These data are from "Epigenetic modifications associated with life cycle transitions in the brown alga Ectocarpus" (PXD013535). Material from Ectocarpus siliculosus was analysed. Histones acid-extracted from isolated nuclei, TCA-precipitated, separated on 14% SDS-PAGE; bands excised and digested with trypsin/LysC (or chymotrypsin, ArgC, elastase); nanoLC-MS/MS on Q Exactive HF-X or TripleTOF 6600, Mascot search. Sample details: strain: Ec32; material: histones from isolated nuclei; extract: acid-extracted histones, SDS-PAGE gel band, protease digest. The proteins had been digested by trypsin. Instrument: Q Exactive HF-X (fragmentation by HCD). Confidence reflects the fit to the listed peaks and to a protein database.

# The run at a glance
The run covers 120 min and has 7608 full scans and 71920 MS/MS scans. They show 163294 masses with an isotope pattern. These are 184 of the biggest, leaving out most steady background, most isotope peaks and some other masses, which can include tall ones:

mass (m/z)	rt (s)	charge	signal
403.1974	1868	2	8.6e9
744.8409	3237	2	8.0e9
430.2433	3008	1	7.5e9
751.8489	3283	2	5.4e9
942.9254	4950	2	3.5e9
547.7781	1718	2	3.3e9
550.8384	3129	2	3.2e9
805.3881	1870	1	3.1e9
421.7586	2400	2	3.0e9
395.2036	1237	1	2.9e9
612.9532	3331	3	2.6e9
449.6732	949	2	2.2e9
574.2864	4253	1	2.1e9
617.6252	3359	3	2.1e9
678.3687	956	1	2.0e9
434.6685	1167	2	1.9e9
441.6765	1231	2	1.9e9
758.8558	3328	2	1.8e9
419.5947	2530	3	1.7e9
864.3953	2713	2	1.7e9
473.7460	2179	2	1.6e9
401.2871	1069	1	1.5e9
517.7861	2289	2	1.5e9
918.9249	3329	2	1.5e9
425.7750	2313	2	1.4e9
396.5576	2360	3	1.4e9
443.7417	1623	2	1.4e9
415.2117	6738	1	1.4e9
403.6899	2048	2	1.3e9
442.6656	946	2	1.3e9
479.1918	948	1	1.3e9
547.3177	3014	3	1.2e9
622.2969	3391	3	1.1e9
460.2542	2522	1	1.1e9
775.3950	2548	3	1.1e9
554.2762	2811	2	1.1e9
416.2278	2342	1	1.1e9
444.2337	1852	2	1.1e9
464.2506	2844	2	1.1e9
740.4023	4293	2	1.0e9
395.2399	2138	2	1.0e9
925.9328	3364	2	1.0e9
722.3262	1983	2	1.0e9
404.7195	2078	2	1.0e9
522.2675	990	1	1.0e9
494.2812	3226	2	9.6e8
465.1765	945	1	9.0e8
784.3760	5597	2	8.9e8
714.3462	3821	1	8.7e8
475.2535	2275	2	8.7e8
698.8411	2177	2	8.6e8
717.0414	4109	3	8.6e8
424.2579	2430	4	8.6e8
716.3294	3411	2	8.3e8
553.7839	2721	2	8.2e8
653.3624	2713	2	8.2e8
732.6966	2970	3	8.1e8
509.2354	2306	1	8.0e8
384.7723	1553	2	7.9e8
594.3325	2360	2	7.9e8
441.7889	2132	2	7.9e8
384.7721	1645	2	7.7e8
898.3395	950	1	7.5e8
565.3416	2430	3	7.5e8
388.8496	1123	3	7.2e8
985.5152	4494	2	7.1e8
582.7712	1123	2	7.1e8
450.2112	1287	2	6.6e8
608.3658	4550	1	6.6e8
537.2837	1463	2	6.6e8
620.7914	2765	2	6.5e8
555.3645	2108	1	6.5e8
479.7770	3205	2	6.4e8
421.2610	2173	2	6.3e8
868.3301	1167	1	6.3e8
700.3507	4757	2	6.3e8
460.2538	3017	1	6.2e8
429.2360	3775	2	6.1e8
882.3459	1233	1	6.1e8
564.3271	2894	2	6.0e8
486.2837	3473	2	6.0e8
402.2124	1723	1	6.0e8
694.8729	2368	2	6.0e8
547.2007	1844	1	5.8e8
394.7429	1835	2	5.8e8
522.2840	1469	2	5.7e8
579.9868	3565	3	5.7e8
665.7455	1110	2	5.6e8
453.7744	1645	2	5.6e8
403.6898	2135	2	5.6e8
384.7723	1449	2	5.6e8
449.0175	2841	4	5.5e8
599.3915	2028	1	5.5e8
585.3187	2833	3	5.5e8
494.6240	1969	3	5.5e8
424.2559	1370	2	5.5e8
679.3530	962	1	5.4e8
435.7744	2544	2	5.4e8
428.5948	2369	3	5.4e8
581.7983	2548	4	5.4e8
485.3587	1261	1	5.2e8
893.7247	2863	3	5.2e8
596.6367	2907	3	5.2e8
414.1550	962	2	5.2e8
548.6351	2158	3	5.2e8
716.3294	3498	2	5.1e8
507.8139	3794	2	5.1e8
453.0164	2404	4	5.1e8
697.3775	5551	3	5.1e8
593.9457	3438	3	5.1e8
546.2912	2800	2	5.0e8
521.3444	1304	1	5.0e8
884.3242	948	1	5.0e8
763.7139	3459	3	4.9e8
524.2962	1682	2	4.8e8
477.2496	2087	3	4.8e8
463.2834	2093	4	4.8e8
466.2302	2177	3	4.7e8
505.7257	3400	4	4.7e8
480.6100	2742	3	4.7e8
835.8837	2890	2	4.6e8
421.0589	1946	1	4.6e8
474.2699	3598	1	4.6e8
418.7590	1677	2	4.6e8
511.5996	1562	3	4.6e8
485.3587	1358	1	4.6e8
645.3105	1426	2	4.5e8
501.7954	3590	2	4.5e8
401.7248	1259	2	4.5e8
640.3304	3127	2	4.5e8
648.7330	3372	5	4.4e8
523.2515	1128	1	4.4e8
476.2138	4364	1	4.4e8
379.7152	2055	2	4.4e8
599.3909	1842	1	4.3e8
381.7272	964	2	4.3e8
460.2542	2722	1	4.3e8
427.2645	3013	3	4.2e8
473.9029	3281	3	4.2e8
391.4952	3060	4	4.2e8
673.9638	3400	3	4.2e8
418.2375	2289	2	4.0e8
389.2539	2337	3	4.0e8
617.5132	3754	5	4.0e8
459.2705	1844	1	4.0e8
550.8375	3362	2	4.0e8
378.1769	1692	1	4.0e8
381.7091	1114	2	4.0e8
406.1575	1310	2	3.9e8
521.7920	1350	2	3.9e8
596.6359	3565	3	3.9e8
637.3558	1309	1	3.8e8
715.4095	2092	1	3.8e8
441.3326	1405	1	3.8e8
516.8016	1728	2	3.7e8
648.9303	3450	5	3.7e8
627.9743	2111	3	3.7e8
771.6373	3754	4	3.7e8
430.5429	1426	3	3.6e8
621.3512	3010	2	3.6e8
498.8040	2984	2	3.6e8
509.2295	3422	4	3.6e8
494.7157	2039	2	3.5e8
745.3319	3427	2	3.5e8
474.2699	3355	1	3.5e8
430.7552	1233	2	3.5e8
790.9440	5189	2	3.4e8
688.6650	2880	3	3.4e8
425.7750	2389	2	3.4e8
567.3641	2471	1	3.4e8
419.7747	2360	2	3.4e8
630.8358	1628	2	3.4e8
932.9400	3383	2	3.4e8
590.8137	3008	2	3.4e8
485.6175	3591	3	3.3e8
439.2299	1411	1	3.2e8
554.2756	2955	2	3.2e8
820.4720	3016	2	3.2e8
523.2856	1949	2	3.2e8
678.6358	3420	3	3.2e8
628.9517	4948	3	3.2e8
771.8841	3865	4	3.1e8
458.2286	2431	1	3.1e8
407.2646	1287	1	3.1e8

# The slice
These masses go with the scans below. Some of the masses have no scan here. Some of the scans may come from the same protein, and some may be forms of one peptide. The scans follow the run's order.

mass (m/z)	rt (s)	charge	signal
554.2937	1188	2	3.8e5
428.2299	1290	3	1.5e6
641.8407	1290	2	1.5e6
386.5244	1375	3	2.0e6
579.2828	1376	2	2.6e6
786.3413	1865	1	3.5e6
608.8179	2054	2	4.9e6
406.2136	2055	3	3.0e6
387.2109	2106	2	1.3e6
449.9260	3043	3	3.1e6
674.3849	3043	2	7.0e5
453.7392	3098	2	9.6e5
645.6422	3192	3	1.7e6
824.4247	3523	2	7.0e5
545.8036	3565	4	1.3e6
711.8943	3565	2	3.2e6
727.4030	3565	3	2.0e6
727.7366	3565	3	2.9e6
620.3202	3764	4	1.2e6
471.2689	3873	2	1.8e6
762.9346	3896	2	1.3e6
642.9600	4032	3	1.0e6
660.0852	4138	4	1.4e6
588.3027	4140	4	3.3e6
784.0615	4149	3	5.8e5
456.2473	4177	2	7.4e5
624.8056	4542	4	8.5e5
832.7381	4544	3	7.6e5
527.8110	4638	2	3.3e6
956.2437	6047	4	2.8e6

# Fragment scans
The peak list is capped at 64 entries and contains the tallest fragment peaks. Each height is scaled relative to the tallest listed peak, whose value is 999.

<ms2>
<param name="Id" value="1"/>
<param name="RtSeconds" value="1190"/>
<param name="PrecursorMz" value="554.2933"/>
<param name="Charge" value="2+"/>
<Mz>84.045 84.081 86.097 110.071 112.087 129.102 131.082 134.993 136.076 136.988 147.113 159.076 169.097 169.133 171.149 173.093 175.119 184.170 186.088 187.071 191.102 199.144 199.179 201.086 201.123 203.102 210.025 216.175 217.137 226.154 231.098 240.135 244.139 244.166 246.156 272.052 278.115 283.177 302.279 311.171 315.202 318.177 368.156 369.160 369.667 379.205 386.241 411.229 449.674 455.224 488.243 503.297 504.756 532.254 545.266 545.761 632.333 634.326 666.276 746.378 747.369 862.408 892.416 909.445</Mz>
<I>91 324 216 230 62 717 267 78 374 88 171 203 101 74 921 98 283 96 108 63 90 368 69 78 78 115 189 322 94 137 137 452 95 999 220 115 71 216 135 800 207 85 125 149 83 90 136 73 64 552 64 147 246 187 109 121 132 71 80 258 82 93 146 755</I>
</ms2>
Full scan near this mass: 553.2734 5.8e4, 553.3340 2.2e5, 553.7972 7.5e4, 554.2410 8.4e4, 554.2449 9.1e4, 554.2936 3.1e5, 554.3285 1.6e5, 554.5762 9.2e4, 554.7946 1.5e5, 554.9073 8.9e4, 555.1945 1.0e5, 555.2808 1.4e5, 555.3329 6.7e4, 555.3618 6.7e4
Fragment matches: 175.12 y1 +R, 246.16 y2 +A, 503.30 y4 +KE, 632.33 y5 +E, 746.38 y6 +N, 909.45 y7 +Y, 455.22 y7^2, 504.76 y8^2 +V, 199.14 b2 +VV, 892.42 y7-17, 171.15 a2, 84.05 imm. E-18, 84.08 imm. K-17, 112.09 imm. R-17, 136.08 imm. Y
ID: VVYNEKEAR
Confidence: 99%
From: N/a (CDPK:5, D8LE50)

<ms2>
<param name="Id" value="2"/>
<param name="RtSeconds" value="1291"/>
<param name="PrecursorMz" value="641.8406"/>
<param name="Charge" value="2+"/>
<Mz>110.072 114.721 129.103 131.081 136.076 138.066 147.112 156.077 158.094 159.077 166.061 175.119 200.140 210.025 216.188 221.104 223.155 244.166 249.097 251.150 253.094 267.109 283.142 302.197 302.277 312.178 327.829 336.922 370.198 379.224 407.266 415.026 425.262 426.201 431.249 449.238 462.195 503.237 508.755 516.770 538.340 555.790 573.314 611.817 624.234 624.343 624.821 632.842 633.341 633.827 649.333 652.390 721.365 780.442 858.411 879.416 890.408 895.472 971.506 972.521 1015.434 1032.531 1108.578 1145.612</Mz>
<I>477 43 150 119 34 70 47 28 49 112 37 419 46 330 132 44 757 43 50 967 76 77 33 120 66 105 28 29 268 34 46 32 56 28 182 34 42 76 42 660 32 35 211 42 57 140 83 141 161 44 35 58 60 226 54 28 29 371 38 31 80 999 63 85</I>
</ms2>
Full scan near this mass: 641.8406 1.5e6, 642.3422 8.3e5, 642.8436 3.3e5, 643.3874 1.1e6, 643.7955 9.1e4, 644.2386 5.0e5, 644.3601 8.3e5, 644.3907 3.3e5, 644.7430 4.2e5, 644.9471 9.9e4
Fragment matches: 175.12 y1 +R, 312.18 y2 +H, 425.26 y3 +I, 538.34 y4 +I, 652.39 y5 +N, 780.44 y6 +Q, 895.47 y7 +D, 1032.53 y8 +H, 516.77 y8^2, 1145.61 y9 +L, 573.31 y9^2, 251.15 b2 +HL, 503.24 b4 +HD, 858.41 b7 +QNI, 971.51 b8 +I, 1108.58 b9 +H, 158.09 y1-17, 370.20 b3-18, 223.16 a2, 632.84 parent-18^2, 253.09 int HD, 110.07 imm. H, 633.34 parent-18^2+i
ID: HLHDQNIIHR
Confidence: 99%
From: N/a (CDPK:5, D8LE50)

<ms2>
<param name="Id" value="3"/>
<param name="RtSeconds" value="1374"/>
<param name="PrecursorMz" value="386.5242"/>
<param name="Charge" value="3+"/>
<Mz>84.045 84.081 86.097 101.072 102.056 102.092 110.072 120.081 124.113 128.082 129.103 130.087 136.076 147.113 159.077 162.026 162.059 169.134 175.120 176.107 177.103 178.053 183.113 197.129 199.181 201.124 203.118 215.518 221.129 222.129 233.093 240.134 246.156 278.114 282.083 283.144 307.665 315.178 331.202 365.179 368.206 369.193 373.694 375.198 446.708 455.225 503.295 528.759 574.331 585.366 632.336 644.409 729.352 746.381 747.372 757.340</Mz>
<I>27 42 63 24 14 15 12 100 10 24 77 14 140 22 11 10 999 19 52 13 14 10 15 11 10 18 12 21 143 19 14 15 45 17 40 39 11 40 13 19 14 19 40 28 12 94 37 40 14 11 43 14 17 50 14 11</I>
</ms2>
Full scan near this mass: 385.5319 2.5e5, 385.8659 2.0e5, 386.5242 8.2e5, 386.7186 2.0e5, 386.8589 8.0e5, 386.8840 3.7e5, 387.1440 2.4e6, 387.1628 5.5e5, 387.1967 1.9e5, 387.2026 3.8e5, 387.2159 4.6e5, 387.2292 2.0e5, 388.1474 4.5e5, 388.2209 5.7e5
Fragment matches: 175.12 y1 +R, 246.16 y2 +A, 375.20 y3 +E, 503.30 y4 +K, 632.34 y5 +E, 746.38 y6 +N, 373.69 y6^2, 455.23 y7^2 +Y, 528.76 y8^2 +F, 307.67 y5-18^2, 729.35 y6-17, 365.18 y6-17^2, 446.71 y7-17^2, 221.13 a2, 84.05 imm. E-18, 84.08 imm. K-17, 102.06 imm. E, 120.08 imm. F, 136.08 imm. Y
ID: TFYNEKEAR
Confidence: 99%
From: N/a (CDPK:5, D8LE50)

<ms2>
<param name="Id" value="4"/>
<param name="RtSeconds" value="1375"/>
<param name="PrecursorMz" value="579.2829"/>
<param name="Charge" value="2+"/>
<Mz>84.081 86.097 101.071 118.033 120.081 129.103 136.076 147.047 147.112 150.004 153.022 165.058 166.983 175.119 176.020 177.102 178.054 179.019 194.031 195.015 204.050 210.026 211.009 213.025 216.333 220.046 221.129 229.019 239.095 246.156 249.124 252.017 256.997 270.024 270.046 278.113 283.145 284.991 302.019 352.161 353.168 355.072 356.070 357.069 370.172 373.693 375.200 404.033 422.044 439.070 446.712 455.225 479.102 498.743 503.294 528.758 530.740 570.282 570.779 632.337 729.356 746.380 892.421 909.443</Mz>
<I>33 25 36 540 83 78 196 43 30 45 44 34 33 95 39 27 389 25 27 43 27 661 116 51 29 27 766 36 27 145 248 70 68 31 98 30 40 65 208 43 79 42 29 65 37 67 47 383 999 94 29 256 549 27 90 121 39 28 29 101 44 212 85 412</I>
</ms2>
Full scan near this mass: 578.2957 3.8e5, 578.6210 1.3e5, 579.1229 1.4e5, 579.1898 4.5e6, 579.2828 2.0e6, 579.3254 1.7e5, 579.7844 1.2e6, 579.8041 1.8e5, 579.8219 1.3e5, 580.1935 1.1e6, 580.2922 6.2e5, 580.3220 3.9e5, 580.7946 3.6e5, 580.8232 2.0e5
The same neutral mass as scan 3, in a different charge state and at about the same time. Recurring here: that scan's y2, y3, y4, y5, y6, y6^2, y7^2 and y8^2.
Fragment matches: 175.12 y1 +R, 246.16 y2 +A, 375.20 y3 +E, 503.29 y4 +K, 632.34 y5 +E, 746.38 y6 +N, 373.69 y6^2, 909.44 y7 +Y, 455.23 y7^2, 528.76 y8^2 +F, 249.12 b2 +TF, 729.36 y6-17, 892.42 y7-17, 446.71 y7-17^2, 221.13 a2, 570.28 parent-18^2, 84.08 imm. K-17, 120.08 imm. F, 136.08 imm. Y, 570.78 parent-18^2+i
ID: TFYNEKEAR
Confidence: 99%
From: N/a (CDPK:5, D8LE50)

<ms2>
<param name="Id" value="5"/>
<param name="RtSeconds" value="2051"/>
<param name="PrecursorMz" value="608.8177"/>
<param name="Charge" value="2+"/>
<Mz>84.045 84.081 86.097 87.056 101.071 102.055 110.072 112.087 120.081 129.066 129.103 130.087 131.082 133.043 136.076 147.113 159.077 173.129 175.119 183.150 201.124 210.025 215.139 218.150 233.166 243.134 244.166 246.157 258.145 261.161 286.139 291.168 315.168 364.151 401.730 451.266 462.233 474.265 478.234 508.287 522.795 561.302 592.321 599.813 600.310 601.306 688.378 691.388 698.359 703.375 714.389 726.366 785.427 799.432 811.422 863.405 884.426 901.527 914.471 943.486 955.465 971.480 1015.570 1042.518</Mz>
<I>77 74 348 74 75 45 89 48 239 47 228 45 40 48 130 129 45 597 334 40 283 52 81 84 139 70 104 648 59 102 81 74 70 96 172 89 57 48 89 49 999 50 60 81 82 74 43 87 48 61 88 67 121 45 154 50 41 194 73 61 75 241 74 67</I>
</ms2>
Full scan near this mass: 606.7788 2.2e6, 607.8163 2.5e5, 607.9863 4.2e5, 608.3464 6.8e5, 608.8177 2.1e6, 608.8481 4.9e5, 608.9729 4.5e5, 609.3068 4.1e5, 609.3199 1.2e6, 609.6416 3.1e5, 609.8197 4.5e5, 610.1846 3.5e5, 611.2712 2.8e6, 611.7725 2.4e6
Fragment matches: 175.12 y1 +R, 246.16 y2 +A, 462.23 y4 +SE, 401.73 y7^2 +ALR, 522.80 y9^2 +LE, 286.14 b3 +GDL, 971.48 b9, 1042.52 b10 +A, 601.31 y5-17, 714.39 y6-17, 785.43 y7-17, 914.47 y8-17, 258.15 a3, 943.49 a9, 599.81 parent-18^2, 600.31 parent-17^2, 215.14 int LE-28, 243.13 int LE, 84.05 imm. E-18, 86.10 imm. L/I, 102.06 imm. E, 112.09 imm. R-17
ID: GDLEALRSEAR
Confidence: 99%
From: N/a (CDPK:5, D8LE50)

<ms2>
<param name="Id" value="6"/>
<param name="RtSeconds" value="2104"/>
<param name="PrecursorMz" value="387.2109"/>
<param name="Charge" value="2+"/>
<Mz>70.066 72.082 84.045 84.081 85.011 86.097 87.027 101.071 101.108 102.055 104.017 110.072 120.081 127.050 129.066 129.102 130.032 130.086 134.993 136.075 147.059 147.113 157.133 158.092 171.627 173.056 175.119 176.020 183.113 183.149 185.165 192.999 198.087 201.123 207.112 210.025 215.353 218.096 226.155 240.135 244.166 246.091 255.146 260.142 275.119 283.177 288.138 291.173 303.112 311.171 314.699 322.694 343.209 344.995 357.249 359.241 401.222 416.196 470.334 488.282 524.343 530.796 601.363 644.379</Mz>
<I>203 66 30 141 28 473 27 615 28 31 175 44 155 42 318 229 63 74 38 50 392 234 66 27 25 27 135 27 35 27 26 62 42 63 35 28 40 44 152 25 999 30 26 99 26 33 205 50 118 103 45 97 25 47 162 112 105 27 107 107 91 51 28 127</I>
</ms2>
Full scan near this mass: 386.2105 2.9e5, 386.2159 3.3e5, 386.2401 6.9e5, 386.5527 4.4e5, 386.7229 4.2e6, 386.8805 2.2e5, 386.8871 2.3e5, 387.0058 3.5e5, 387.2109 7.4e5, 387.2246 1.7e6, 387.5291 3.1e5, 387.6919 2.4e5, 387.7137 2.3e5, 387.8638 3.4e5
Fragment matches: 175.12 y1 +R, 359.24 y3 +AL, 488.28 y4 +E, 601.36 y5 +L, 173.06 b2 +GD, 158.09 y1-17, 84.05 imm. E-18, 86.10 imm. L/I, 102.06 imm. E
ID: GDLEALR
Confidence: 60%
From: N/a (CDPK:5, D8LE50), if the peptide is right

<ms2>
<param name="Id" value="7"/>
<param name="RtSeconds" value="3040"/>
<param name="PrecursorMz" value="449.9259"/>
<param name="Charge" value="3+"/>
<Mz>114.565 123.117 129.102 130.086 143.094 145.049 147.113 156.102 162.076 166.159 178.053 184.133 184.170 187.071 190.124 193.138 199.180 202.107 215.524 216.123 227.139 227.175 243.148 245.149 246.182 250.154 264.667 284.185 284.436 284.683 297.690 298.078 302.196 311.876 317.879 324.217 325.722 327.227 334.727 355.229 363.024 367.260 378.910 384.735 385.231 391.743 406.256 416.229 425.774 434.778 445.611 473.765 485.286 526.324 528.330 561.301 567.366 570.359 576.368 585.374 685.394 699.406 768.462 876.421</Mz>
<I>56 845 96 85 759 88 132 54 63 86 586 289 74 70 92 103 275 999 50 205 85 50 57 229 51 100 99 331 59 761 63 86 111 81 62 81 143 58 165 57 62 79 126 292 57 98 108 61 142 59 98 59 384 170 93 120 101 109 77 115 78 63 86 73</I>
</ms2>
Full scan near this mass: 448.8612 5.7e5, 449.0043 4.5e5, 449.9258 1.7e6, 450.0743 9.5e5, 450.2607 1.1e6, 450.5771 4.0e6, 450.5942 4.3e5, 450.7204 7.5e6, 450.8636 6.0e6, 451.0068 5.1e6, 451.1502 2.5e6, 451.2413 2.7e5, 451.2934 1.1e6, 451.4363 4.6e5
Fragment matches: 147.11 y1 +K, 246.18 y2 +V, 570.36 y5 +PNI, 561.30 y10^2, 227.18 b2 +LL, 526.32 b5 +GEL, 129.10 y1-18, 130.09 y1-17, 199.18 a2
ID: LLGELDHPNIVK
Confidence: 90%
From: N/a (CDPK:5, D8LE50)

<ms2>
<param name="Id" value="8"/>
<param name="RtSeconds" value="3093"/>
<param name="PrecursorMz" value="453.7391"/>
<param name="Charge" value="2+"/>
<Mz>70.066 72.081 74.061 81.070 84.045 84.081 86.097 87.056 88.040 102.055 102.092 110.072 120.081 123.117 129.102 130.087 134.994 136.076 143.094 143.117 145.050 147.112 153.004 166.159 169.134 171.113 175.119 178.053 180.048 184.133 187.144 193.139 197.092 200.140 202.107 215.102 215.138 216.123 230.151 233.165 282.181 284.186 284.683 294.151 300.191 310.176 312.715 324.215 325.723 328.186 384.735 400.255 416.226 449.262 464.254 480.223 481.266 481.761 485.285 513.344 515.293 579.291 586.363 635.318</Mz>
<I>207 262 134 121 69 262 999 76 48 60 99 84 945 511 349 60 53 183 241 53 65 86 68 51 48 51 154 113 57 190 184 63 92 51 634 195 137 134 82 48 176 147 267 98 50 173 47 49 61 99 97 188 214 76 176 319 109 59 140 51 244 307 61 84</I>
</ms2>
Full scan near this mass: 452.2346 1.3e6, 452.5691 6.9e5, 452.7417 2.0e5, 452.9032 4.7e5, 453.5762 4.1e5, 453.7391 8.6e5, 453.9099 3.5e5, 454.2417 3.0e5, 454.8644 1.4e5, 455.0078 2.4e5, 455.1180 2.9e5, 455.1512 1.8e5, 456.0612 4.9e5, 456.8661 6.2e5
Fragment matches: 175.12 y1 +R, 480.22 y4 +GM(ox)T, 579.29 y5 +V, 215.10 b2 +(ac)-AT, 328.19 b3 +L, 416.23 y4-64, 515.29 y5-64, 197.09 b2-18, 310.18 b3-18, 300.19 a3, 72.08 imm. V, 74.06 imm. T, 86.10 imm. L/I
ID: (ac)-ATLVGM(ox)TR
Confidence: 50%
From: N/a (CDPK:5, D8LE50), if the peptide is right

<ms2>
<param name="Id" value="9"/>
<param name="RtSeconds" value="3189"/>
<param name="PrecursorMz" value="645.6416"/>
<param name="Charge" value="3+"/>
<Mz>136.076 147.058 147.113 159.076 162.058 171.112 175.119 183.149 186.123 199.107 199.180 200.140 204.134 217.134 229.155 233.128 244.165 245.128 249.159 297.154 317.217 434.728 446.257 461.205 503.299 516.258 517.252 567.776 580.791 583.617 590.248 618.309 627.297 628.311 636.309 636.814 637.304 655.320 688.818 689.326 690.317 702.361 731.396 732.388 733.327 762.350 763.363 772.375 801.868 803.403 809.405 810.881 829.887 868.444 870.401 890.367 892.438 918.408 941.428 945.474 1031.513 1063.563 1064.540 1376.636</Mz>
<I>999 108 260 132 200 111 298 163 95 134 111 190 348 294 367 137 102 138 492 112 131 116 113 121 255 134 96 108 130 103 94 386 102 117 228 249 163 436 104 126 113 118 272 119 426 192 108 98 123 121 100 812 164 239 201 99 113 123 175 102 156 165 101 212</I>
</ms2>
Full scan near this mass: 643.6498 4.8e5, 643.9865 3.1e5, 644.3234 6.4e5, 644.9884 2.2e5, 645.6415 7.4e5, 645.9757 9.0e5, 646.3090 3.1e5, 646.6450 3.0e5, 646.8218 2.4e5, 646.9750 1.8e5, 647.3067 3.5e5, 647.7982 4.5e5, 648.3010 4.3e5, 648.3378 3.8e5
Fragment matches: 147.11 y1 +K, 204.13 y2 +G, 317.22 y3 +L, 446.26 y4 +E, 618.31 y6 +GD, 731.40 y7 +L, 868.44 y8 +H, 434.73 y8^2, 1031.51 y9 +Y, 516.26 y9^2, 580.79 y10^2 +E, 1376.64 y12 +SE, 688.82 y12^2, 762.35 y13^2 +F, 810.88 y14^2 +P, 583.62 y15^3 +K, 186.12 y2-18, 636.31 y11-18^2, 801.87 y14-18^2, 297.15 b3-18, 628.31 b6-18, 159.08 a2, 171.11 int LG, 200.14 int AK, 217.13 int PF-28, 245.13 int PF, 461.21 int PFSE, 590.25 int PFSEE, 136.08 imm. Y, 636.81 y11-18^2+i, 689.33 y12^2+i
ID: DAKPFSEEYHLGDELGK
Confidence: 99%
From: N/a (CDPK:5, D8LE50)

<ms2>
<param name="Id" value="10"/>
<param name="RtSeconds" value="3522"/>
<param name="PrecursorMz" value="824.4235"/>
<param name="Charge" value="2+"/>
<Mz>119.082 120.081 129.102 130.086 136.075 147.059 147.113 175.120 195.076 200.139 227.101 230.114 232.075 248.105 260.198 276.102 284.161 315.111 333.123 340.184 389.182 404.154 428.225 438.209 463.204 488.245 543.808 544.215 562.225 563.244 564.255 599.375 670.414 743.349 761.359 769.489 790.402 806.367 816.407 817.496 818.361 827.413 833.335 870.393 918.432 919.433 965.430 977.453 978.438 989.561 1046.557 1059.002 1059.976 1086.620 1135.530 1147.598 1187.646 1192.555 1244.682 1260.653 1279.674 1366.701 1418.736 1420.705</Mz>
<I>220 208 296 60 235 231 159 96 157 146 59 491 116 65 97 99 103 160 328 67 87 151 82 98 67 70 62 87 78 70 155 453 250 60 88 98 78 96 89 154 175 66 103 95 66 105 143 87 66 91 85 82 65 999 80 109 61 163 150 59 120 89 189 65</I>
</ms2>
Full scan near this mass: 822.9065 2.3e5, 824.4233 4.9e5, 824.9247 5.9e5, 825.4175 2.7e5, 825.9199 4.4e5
Fragment matches: 147.11 y1 +K, 260.20 y2 +L, 599.38 y5 +PEI, 670.41 y6 +A, 769.49 y7 +V, 989.56 y9 +GY, 1086.62 y10 +P, 543.81 y10^2, 1187.65 y11 +T, 1244.68 y12 +G, 1418.74 y13 +C(pam), 230.11 b2 +TQ, 404.15 b3 +C(pam), 562.23 b5 +GT, 978.44 b9, 129.10 y1-18, 130.09 y1-17, 544.22 b5-18, 227.10 int PE, 232.08 int C(pam)G, 315.11 int C(pam)GT-18, 333.12 int C(pam)GT, 340.18 int PEI, 136.08 imm. Y
ID: TQC(pam)GTPGYVAPEILK
Confidence: 90%
From: N/a (CDPK:5, D8LE50)

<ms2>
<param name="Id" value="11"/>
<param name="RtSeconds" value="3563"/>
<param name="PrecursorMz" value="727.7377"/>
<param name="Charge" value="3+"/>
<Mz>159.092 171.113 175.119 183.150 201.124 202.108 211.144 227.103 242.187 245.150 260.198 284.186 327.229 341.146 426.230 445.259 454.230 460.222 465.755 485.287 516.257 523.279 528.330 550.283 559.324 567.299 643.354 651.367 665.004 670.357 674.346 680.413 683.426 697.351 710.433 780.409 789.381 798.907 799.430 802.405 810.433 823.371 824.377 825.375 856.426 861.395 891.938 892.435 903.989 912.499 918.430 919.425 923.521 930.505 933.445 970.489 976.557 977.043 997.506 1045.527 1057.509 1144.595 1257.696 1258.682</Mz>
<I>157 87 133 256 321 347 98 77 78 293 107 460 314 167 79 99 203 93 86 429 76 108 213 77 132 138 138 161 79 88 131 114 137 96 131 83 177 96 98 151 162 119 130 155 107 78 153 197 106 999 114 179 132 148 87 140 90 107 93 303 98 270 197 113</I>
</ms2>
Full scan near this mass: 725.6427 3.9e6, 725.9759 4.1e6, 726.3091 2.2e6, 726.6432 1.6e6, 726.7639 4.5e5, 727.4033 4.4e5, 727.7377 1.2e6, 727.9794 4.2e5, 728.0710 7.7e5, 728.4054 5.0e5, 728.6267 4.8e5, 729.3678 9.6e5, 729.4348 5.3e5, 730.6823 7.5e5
Fragment matches: 260.20 y2 +LK, 559.32 y5 +NAN, 674.35 y6 +D, 802.41 y7 +Q, 930.51 y8 +K, 465.76 y8^2, 1045.53 y9 +D, 1144.60 y10 +V, 1257.70 y11 +L, 912.50 y16^2, 976.56 y17^2 +K, 651.37 y17^3, 697.35 b6, 810.43 b7 +L, 923.52 b8 +L, 903.99 b16^2, 242.19 y2-18, 201.12 a2, 341.15 int PEN, 454.23 int PENL
ID: DLKPENLLLVDKQDNANLK via the M+1 peak
Confidence: 99%
From: N/a (CDPK:5, D8LE50)

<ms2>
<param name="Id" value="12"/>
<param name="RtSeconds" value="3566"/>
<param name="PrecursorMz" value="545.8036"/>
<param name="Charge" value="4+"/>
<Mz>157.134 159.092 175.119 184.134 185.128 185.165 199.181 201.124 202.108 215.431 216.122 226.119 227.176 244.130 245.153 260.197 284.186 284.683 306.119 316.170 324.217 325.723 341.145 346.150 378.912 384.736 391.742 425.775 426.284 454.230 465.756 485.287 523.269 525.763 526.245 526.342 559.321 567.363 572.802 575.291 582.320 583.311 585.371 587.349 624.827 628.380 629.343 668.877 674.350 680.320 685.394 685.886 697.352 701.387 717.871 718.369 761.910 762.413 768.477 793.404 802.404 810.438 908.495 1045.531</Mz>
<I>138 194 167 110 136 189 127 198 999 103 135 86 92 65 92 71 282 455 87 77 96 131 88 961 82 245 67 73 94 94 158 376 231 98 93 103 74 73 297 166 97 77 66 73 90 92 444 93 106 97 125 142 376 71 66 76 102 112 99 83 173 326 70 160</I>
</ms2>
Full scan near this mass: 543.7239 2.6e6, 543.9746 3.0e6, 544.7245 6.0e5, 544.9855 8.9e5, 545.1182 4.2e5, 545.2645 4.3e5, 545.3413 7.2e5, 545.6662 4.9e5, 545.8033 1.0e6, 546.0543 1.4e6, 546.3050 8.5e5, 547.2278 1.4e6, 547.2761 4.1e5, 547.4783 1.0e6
Fragment matches: 260.20 y2 +LK, 559.32 y5 +NAN, 674.35 y6 +D, 802.40 y7 +Q, 465.76 y8^2 +K, 1045.53 y9 +D, 523.27 y9^2, 572.80 y10^2 +V, 629.34 y11^2 +L, 685.89 y12^2 +L, 583.31 b5, 697.35 b6 +N, 810.44 b7 +L, 680.32 b6-17, 793.40 b7-17, 201.12 a2, 341.15 int PEN, 454.23 int PENL
ID: DLKPENLLLVDKQDNANLK
Confidence: 99%
From: N/a (CDPK:5, D8LE50)

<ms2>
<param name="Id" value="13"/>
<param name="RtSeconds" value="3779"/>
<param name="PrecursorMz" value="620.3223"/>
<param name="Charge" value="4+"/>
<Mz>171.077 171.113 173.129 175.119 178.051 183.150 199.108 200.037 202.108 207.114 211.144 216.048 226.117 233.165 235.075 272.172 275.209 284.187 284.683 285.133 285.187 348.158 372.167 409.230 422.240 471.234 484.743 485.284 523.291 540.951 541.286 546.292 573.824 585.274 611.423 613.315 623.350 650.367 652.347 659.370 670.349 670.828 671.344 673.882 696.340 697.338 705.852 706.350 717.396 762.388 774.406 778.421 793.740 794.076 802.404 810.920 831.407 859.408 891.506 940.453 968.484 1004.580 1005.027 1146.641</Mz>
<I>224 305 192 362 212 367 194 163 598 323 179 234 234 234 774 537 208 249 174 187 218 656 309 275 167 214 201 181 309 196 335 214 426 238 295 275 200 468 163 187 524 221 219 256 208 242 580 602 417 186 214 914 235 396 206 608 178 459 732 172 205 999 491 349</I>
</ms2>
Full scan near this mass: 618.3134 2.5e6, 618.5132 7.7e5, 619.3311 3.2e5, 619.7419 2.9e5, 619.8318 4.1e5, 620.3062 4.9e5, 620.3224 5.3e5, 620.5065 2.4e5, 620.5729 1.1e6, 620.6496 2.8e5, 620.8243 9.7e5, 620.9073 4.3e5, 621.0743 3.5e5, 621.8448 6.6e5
Fragment matches: 275.21 y2 +KK, 1146.64 y10, 573.82 y10^2, 623.35 y11^2 +V, 673.88 y12^2 +T, 717.40 y13^2 +S, 793.74 y20^3, 471.23 b4, 696.34 b6 +PQ, 859.41 b7 +Y, 794.08 y20^3+i
ID: VSFHPQYWSTVSDEAKDLIKK
Confidence: 90%
From: a variant or close relative of N/a (CDPK:5, D8LE50)

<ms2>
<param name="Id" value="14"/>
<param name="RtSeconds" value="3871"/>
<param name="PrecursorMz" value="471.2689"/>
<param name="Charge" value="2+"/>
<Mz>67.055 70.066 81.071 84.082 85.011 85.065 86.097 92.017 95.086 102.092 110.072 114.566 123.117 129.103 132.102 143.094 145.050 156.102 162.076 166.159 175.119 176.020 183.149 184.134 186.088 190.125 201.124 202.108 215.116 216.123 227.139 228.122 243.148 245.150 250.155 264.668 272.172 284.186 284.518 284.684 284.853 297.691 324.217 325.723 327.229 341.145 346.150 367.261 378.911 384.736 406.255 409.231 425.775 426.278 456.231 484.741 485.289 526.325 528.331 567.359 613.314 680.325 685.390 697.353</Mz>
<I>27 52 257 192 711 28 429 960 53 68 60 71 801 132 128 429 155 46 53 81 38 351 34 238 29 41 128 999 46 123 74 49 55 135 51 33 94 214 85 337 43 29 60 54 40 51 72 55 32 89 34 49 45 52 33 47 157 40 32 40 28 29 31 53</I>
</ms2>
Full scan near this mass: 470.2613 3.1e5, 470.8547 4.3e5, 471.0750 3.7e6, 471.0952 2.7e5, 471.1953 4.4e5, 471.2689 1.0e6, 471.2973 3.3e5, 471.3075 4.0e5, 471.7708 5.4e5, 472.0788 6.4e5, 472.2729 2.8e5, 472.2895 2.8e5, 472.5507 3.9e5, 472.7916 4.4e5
Fragment matches: no ion series assigned
ID: unassigned

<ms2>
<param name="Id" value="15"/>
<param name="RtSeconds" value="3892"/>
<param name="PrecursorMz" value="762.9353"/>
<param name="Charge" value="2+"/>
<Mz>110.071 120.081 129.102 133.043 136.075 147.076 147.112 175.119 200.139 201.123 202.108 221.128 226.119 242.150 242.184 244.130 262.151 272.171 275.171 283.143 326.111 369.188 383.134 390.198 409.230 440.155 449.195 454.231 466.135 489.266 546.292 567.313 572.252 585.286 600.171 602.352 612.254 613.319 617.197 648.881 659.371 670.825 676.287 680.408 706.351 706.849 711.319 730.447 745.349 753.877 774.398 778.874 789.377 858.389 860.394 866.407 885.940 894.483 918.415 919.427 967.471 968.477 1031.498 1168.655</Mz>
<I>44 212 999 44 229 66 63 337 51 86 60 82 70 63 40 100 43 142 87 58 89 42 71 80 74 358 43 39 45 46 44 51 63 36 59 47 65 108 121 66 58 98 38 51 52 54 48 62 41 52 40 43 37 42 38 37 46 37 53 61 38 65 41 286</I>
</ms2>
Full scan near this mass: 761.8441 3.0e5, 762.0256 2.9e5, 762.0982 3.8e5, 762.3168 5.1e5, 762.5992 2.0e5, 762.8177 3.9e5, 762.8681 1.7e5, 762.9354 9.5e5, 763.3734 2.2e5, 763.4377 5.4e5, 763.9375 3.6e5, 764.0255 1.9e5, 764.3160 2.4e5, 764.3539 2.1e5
Fragment matches: 147.08 y1 +Q, 275.17 y2 +K, 390.20 y3 +D, 489.27 y4 +V, 602.35 y5 +L, 1168.66 y10, 648.88 y11^2 +K, 201.12 a2
ID: DLKPENLLLVDKQ
Confidence: 85%
From: N/a (CDPK:5, D8LE50)

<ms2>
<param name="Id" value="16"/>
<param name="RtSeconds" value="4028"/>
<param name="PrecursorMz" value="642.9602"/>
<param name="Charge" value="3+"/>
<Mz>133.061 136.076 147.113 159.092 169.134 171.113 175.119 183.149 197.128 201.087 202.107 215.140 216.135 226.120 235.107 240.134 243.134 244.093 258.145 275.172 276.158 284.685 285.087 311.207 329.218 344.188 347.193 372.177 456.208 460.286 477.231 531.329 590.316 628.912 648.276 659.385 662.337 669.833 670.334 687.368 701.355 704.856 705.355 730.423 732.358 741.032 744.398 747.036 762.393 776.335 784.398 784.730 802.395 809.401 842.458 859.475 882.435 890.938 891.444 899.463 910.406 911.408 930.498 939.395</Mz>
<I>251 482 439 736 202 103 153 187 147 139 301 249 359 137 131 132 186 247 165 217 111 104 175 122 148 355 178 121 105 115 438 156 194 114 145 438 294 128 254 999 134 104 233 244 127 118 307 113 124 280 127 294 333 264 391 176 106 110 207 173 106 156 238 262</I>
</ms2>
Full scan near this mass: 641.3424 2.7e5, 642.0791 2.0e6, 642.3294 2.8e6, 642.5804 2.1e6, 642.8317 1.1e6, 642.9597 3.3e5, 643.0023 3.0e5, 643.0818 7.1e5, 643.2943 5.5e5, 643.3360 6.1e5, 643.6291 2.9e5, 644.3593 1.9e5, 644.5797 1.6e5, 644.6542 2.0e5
Fragment matches: 147.11 y1 +K, 275.17 y3 +GA, 477.23 y5 +SD, 590.32 y6 +I, 687.37 y7 +P, 344.19 y7^2, 802.40 y8 +D, 235.11 b2 +FS, 648.28 b5 +FHE, 776.34 b6 +Q, 939.40 b7 +Y, 258.15 y3-17, 911.41 a7, 244.09 int DGA, 136.08 imm. Y, 159.09 imm. W
ID: FSFHEQYWDPISDGAK
Confidence: 99%
From: N/a (CDPK:5, D8LE50)
Likely interfering peptide: SKLEEAKEEIAGDLDKFSEVAEK (4+), giving 216.14 b2, 276.16 y2, 329.22 b3, 347.19 y3, 662.34 y6, 809.40 y7

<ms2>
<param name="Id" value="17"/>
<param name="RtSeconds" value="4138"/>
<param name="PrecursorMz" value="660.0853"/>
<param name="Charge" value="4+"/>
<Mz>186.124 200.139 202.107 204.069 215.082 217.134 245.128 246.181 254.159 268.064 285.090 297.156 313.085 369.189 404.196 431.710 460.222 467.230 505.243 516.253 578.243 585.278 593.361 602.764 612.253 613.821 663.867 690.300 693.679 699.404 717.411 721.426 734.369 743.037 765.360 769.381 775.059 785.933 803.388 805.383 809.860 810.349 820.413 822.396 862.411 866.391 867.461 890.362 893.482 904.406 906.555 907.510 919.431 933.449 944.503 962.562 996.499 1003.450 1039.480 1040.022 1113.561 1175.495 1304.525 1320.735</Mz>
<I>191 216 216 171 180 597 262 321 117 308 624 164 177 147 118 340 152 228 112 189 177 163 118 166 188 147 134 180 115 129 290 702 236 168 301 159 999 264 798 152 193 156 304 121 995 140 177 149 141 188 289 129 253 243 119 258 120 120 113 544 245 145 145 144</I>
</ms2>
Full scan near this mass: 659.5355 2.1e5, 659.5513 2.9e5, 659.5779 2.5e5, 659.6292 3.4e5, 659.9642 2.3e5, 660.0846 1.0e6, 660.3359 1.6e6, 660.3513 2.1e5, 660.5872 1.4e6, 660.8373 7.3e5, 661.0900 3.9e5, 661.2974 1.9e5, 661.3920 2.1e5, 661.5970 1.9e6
Compared with scan 9, the neutral mass is about 702.41 Da heavier. Moved by the same mass, divided by the ion's charge: scan 9's y2 to 906.56 (y9 here), y6 to 1320.74 (y13 here), y8^2 to 785.93 (y15^2 here), y9^2 to 867.46 (y16^2 here), y12^2 to 1040.02 (y19^2 here).
Fragment matches: 246.18 y2 +VK, 593.36 y5 +FSI, 721.43 y7 +GA, 906.56 y9 +GK, 1320.74 y13, 717.41 y14^2 +L, 785.93 y15^2 +H, 867.46 y16^2 +Y, 996.50 y18^2 +EE, 1040.02 y19^2 +S, 693.68 y19^3, 1113.56 y20^2 +F, 775.06 y21^3 +P, 904.41 b8, 602.76 b10^2 +YH, 809.86 b14^2, 866.39 b15^2 +L, 297.16 b3-18
ID: DAKPFSEEYHLGDELGKGAFSIVK
Confidence: 99%
From: N/a (CDPK:5, D8LE50)

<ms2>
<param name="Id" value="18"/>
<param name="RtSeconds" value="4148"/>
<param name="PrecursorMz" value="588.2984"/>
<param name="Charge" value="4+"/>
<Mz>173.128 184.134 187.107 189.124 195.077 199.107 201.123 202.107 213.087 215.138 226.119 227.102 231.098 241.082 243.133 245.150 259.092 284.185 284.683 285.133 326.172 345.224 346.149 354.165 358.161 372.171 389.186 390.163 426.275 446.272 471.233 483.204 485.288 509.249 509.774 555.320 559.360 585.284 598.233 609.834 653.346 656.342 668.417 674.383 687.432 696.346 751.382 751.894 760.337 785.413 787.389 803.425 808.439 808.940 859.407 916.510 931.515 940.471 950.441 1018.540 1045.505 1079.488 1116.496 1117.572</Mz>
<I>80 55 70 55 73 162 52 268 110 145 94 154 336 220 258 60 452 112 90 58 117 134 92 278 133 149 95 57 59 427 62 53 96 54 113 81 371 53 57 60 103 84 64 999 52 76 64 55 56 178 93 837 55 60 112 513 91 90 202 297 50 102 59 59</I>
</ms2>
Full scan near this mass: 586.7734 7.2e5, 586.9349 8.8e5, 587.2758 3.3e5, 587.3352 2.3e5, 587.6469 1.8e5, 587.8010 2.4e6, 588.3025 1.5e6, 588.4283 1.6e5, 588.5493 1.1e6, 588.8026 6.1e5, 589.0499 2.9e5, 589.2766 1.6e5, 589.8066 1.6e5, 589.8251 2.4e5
Compared with scan 13, the neutral mass is about 128.10 Da lighter. Recurring here: that scan's b4, b6 and b7. Shifted by that mass, divided by the ion's charge: that scan's y10 to 1018.54 (y9 here), y10^2 to 509.77 (y9^2 here), y12^2 to 609.83 (y11^2 here), y13^2 to 653.35 (y12^2 here).
Fragment matches: 687.43 y6, 931.52 y8 +DE, 1018.54 y9 +S, 509.77 y9^2, 609.83 y11^2 +TV, 653.35 y12^2 +S, 940.47 y16^2, 187.11 b2 +VS, 471.23 b4 +FH, 696.35 b6 +PQ, 859.41 b7 +Y
ID: VSFHPQYWSTVSDEAKDLIK
Confidence: 90%
From: a variant or close relative of N/a (CDPK:5, D8LE50)
Likely interfering peptide: EELEDLTRGL (2+), giving 189.12 y2, 259.09 b2, 345.22 y3, 446.27 y4, 674.38 y6, 803.43 y7, 916.51 y8

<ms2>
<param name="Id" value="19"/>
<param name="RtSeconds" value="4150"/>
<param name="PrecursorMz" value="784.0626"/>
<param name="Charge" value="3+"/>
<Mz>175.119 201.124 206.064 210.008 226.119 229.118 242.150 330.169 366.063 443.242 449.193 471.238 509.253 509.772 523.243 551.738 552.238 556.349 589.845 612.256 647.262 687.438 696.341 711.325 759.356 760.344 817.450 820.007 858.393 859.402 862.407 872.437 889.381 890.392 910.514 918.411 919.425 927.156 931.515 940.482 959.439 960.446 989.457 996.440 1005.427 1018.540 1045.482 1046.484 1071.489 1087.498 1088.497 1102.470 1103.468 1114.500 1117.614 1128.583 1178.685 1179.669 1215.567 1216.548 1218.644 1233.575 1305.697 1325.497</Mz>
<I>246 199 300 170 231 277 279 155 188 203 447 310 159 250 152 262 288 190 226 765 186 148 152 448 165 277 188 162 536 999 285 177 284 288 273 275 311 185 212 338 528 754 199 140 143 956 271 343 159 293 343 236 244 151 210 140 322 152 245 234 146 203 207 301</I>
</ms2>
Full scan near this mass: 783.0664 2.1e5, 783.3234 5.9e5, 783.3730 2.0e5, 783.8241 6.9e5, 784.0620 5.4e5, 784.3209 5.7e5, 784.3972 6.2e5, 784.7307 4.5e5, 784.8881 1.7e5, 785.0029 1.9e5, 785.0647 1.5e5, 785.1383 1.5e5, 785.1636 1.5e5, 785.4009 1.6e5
The same neutral mass as scan 18, at another charge and at about the same time. Shared peaks include that scan's b4, b6, b7, y6, y8, y9, y9^2 and y16^2.
Fragment matches: 687.44 y6, 931.52 y8 +DE, 1018.54 y9 +S, 509.77 y9^2, 1117.61 y10 +V, 1218.64 y11 +T, 1305.70 y12 +S, 940.48 y16^2, 471.24 b4, 696.34 b6 +PQ, 859.40 b7 +Y, 1045.48 b8 +W, 523.24 b8^2, 1233.58 b10 +ST, 989.46 b17^2, 1114.50 b9-18, 1215.57 b10-18, 1216.55 b10-17, 443.24 a4, 1046.48 b8+i
ID: VSFHPQYWSTVSDEAKDLIK
Confidence: 99%
From: a variant or close relative of N/a (CDPK:5, D8LE50)

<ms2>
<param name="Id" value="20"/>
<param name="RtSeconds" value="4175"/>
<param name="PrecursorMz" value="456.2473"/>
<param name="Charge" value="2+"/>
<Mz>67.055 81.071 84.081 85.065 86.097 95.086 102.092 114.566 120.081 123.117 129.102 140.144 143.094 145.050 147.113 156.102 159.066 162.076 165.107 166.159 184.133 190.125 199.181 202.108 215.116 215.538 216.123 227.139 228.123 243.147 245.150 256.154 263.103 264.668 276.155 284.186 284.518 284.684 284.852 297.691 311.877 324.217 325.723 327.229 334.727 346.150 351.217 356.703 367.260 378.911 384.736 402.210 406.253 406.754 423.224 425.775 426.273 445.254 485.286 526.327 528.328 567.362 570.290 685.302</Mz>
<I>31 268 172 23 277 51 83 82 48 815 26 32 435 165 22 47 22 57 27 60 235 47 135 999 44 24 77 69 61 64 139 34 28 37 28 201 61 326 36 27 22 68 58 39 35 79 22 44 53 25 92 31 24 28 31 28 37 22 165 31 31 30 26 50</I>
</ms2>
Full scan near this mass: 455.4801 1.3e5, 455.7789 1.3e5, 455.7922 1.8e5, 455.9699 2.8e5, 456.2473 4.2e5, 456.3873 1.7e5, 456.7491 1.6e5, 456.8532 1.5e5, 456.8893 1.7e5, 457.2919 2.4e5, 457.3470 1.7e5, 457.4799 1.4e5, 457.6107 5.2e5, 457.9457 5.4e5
Fragment matches: 147.11 y1 +K, 276.16 y2 +E, 423.22 y3 +F, 570.29 y4 +F, 129.10 y1-18, 199.18 a2, 84.08 imm. K-17, 86.10 imm. L/I, 120.08 imm. F
ID: LLDFFEK
Confidence: 90%
From: N/a (CDPK:5, D8LE50)

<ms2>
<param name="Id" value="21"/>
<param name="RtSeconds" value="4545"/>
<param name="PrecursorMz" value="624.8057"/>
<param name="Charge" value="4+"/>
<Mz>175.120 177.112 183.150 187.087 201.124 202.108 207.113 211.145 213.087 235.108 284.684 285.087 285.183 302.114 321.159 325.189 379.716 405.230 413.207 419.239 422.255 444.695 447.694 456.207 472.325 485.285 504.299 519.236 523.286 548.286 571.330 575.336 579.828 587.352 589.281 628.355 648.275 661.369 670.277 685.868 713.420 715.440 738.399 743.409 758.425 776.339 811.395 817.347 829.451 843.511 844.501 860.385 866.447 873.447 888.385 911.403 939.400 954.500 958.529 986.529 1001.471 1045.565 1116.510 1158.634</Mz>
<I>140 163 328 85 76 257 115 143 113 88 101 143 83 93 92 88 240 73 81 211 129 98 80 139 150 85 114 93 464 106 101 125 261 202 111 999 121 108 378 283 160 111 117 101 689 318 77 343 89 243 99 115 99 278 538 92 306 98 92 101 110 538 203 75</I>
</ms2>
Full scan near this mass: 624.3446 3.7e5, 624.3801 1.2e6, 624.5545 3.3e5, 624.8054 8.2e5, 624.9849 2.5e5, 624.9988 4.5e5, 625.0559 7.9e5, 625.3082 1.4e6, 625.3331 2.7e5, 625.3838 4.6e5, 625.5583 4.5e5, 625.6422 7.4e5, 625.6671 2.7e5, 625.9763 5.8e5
Fragment matches: 175.12 y1 +R, 472.33 y4 +LIA, 587.35 y5 +D, 715.44 y6 +K, 843.51 y8 +GA, 422.26 y8^2, 958.53 y9 +D, 1045.57 y10 +S, 523.29 y10^2, 579.83 y11^2 +I, 628.36 y12^2 +P, 419.24 y12^3, 685.87 y13^2 +D, 235.11 b2 +FS, 519.24 b4 +FH, 648.28 b5 +E, 776.34 b6 +Q, 939.40 b7 +Y, 207.11 a2, 911.40 a7, 183.15 int PI-28, 201.12 int IS, 211.15 int PI, 213.09 int DP, 302.11 int WD, 413.21 int DPIS
ID: FSFHEQYWDPISDGAKDLIAR via the M+1 peak
Confidence: 99%
From: N/a (CDPK:5, D8LE50)

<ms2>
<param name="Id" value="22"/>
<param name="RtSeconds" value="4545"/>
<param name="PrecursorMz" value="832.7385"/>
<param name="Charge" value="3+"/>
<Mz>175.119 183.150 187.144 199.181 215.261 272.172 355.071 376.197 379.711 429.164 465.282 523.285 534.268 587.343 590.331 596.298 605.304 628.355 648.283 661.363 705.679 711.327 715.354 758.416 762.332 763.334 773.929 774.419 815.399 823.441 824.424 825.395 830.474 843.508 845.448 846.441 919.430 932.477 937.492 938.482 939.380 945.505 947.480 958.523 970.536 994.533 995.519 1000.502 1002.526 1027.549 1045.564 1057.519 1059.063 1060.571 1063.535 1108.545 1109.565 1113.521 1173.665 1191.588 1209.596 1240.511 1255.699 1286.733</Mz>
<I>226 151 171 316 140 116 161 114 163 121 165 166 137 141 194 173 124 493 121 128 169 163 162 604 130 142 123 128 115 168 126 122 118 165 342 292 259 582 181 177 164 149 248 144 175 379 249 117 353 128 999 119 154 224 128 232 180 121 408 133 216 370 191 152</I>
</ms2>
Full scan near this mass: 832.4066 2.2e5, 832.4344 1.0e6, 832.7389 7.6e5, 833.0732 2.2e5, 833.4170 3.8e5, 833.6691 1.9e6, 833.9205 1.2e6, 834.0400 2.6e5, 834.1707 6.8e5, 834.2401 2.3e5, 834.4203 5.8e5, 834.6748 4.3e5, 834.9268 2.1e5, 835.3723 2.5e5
Fragment matches: 175.12 y1 +R, 843.51 y8, 958.52 y9 +D, 1045.56 y10 +S, 523.29 y10^2, 1255.70 y12 +PI, 628.36 y12^2, 1057.52 y18^2, 648.28 b5, 1240.51 b9, 1027.55 y10-18
ID: FSFHEQYWDPISDGAKDLIAR via the M+1 peak
Confidence: 90%
From: N/a (CDPK:5, D8LE50)

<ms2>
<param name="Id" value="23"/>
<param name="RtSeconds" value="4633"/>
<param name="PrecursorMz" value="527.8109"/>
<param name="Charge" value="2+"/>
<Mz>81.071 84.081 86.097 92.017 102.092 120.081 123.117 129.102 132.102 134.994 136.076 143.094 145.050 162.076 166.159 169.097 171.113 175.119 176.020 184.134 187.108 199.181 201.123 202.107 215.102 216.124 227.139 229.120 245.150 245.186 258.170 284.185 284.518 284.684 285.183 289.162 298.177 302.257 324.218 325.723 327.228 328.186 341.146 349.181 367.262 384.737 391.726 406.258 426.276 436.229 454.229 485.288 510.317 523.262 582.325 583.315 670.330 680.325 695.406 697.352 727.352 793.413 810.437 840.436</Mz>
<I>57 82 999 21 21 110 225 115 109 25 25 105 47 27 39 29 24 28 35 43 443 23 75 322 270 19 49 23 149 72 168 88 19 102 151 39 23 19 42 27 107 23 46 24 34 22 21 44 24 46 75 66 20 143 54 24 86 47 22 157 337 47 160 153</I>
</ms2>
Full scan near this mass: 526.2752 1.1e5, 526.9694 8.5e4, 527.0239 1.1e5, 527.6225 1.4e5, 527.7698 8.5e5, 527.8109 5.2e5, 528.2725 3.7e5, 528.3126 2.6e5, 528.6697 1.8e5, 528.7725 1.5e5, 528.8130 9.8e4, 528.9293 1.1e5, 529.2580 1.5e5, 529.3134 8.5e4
Fragment matches: 132.10 y1 +L, 245.19 y2 +L, 229.12 b2 +DL, 583.32 b5 +KPE, 697.35 b6 +N, 349.18 b6^2, 810.44 b7 +L, 680.33 b6-17, 793.41 b7-17, 201.12 a2, 341.15 int PEN, 454.23 int PENL, 84.08 imm. K-17, 86.10 imm. L/I
ID: DLKPENLLL
Confidence: 30%
Competing matches: DIKPENILL (15%)
The sequence fits with Ile and with Leu.
From: N/a (CDPK:5, D8LE50), if the peptide is right

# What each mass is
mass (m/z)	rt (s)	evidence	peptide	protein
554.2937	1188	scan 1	VVYNEKEAR	CDPK:5
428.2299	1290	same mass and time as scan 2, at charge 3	HLHDQNIIHR	CDPK:5
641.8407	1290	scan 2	HLHDQNIIHR	CDPK:5
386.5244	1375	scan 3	TFYNEKEAR	CDPK:5
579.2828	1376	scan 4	TFYNEKEAR	CDPK:5
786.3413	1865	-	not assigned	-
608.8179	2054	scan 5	GDLEALRSEAR	CDPK:5
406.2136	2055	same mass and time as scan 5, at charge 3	GDLEALRSEAR	CDPK:5
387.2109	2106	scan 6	GDLEALR (uncertain)	CDPK:5, if the peptide is right
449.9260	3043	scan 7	LLGELDHPNIVK	CDPK:5
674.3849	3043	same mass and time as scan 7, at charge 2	LLGELDHPNIVK	CDPK:5
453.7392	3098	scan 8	(ac)-ATLVGM(ox)TR (only a guess)	CDPK:5, if the peptide is right
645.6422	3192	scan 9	DAKPFSEEYHLGDELGK	CDPK:5
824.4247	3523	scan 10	TQC(pam)GTPGYVAPEILK	CDPK:5
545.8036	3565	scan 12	DLKPENLLLVDKQDNANLK	CDPK:5
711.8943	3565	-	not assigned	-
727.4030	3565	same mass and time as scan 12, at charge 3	DLKPENLLLVDKQDNANLK	CDPK:5
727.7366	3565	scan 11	DLKPENLLLVDKQDNANLK via the M+1 peak	CDPK:5
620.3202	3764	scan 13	VSFHPQYWSTVSDEAKDLIKK	a variant or close relative of CDPK:5
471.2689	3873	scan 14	not assigned	-
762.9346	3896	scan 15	DLKPENLLLVDKQ	CDPK:5
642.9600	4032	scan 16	FSFHEQYWDPISDGAK	CDPK:5
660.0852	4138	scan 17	DAKPFSEEYHLGDELGKGAFSIVK	CDPK:5
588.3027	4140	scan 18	VSFHPQYWSTVSDEAKDLIK	a variant or close relative of CDPK:5
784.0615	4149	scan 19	VSFHPQYWSTVSDEAKDLIK	a variant or close relative of CDPK:5
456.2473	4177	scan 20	LLDFFEK	CDPK:5
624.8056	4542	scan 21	FSFHEQYWDPISDGAKDLIAR via the M+1 peak	CDPK:5
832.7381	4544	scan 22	FSFHEQYWDPISDGAKDLIAR via the M+1 peak	CDPK:5
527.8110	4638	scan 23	DLKPENLLL (only a guess)	CDPK:5, if the peptide is right
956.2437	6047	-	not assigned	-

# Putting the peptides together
- Scans 1, 2, 3, 4, 5, 7, 9, 10, 11, 12, 13, 15, 16, 17, 18, 19, 20, 21 and 22: 15 peptides of N/a (CDPK:5, D8LE50) or of its close relatives. Scans 6, 8 and 23 may belong here too.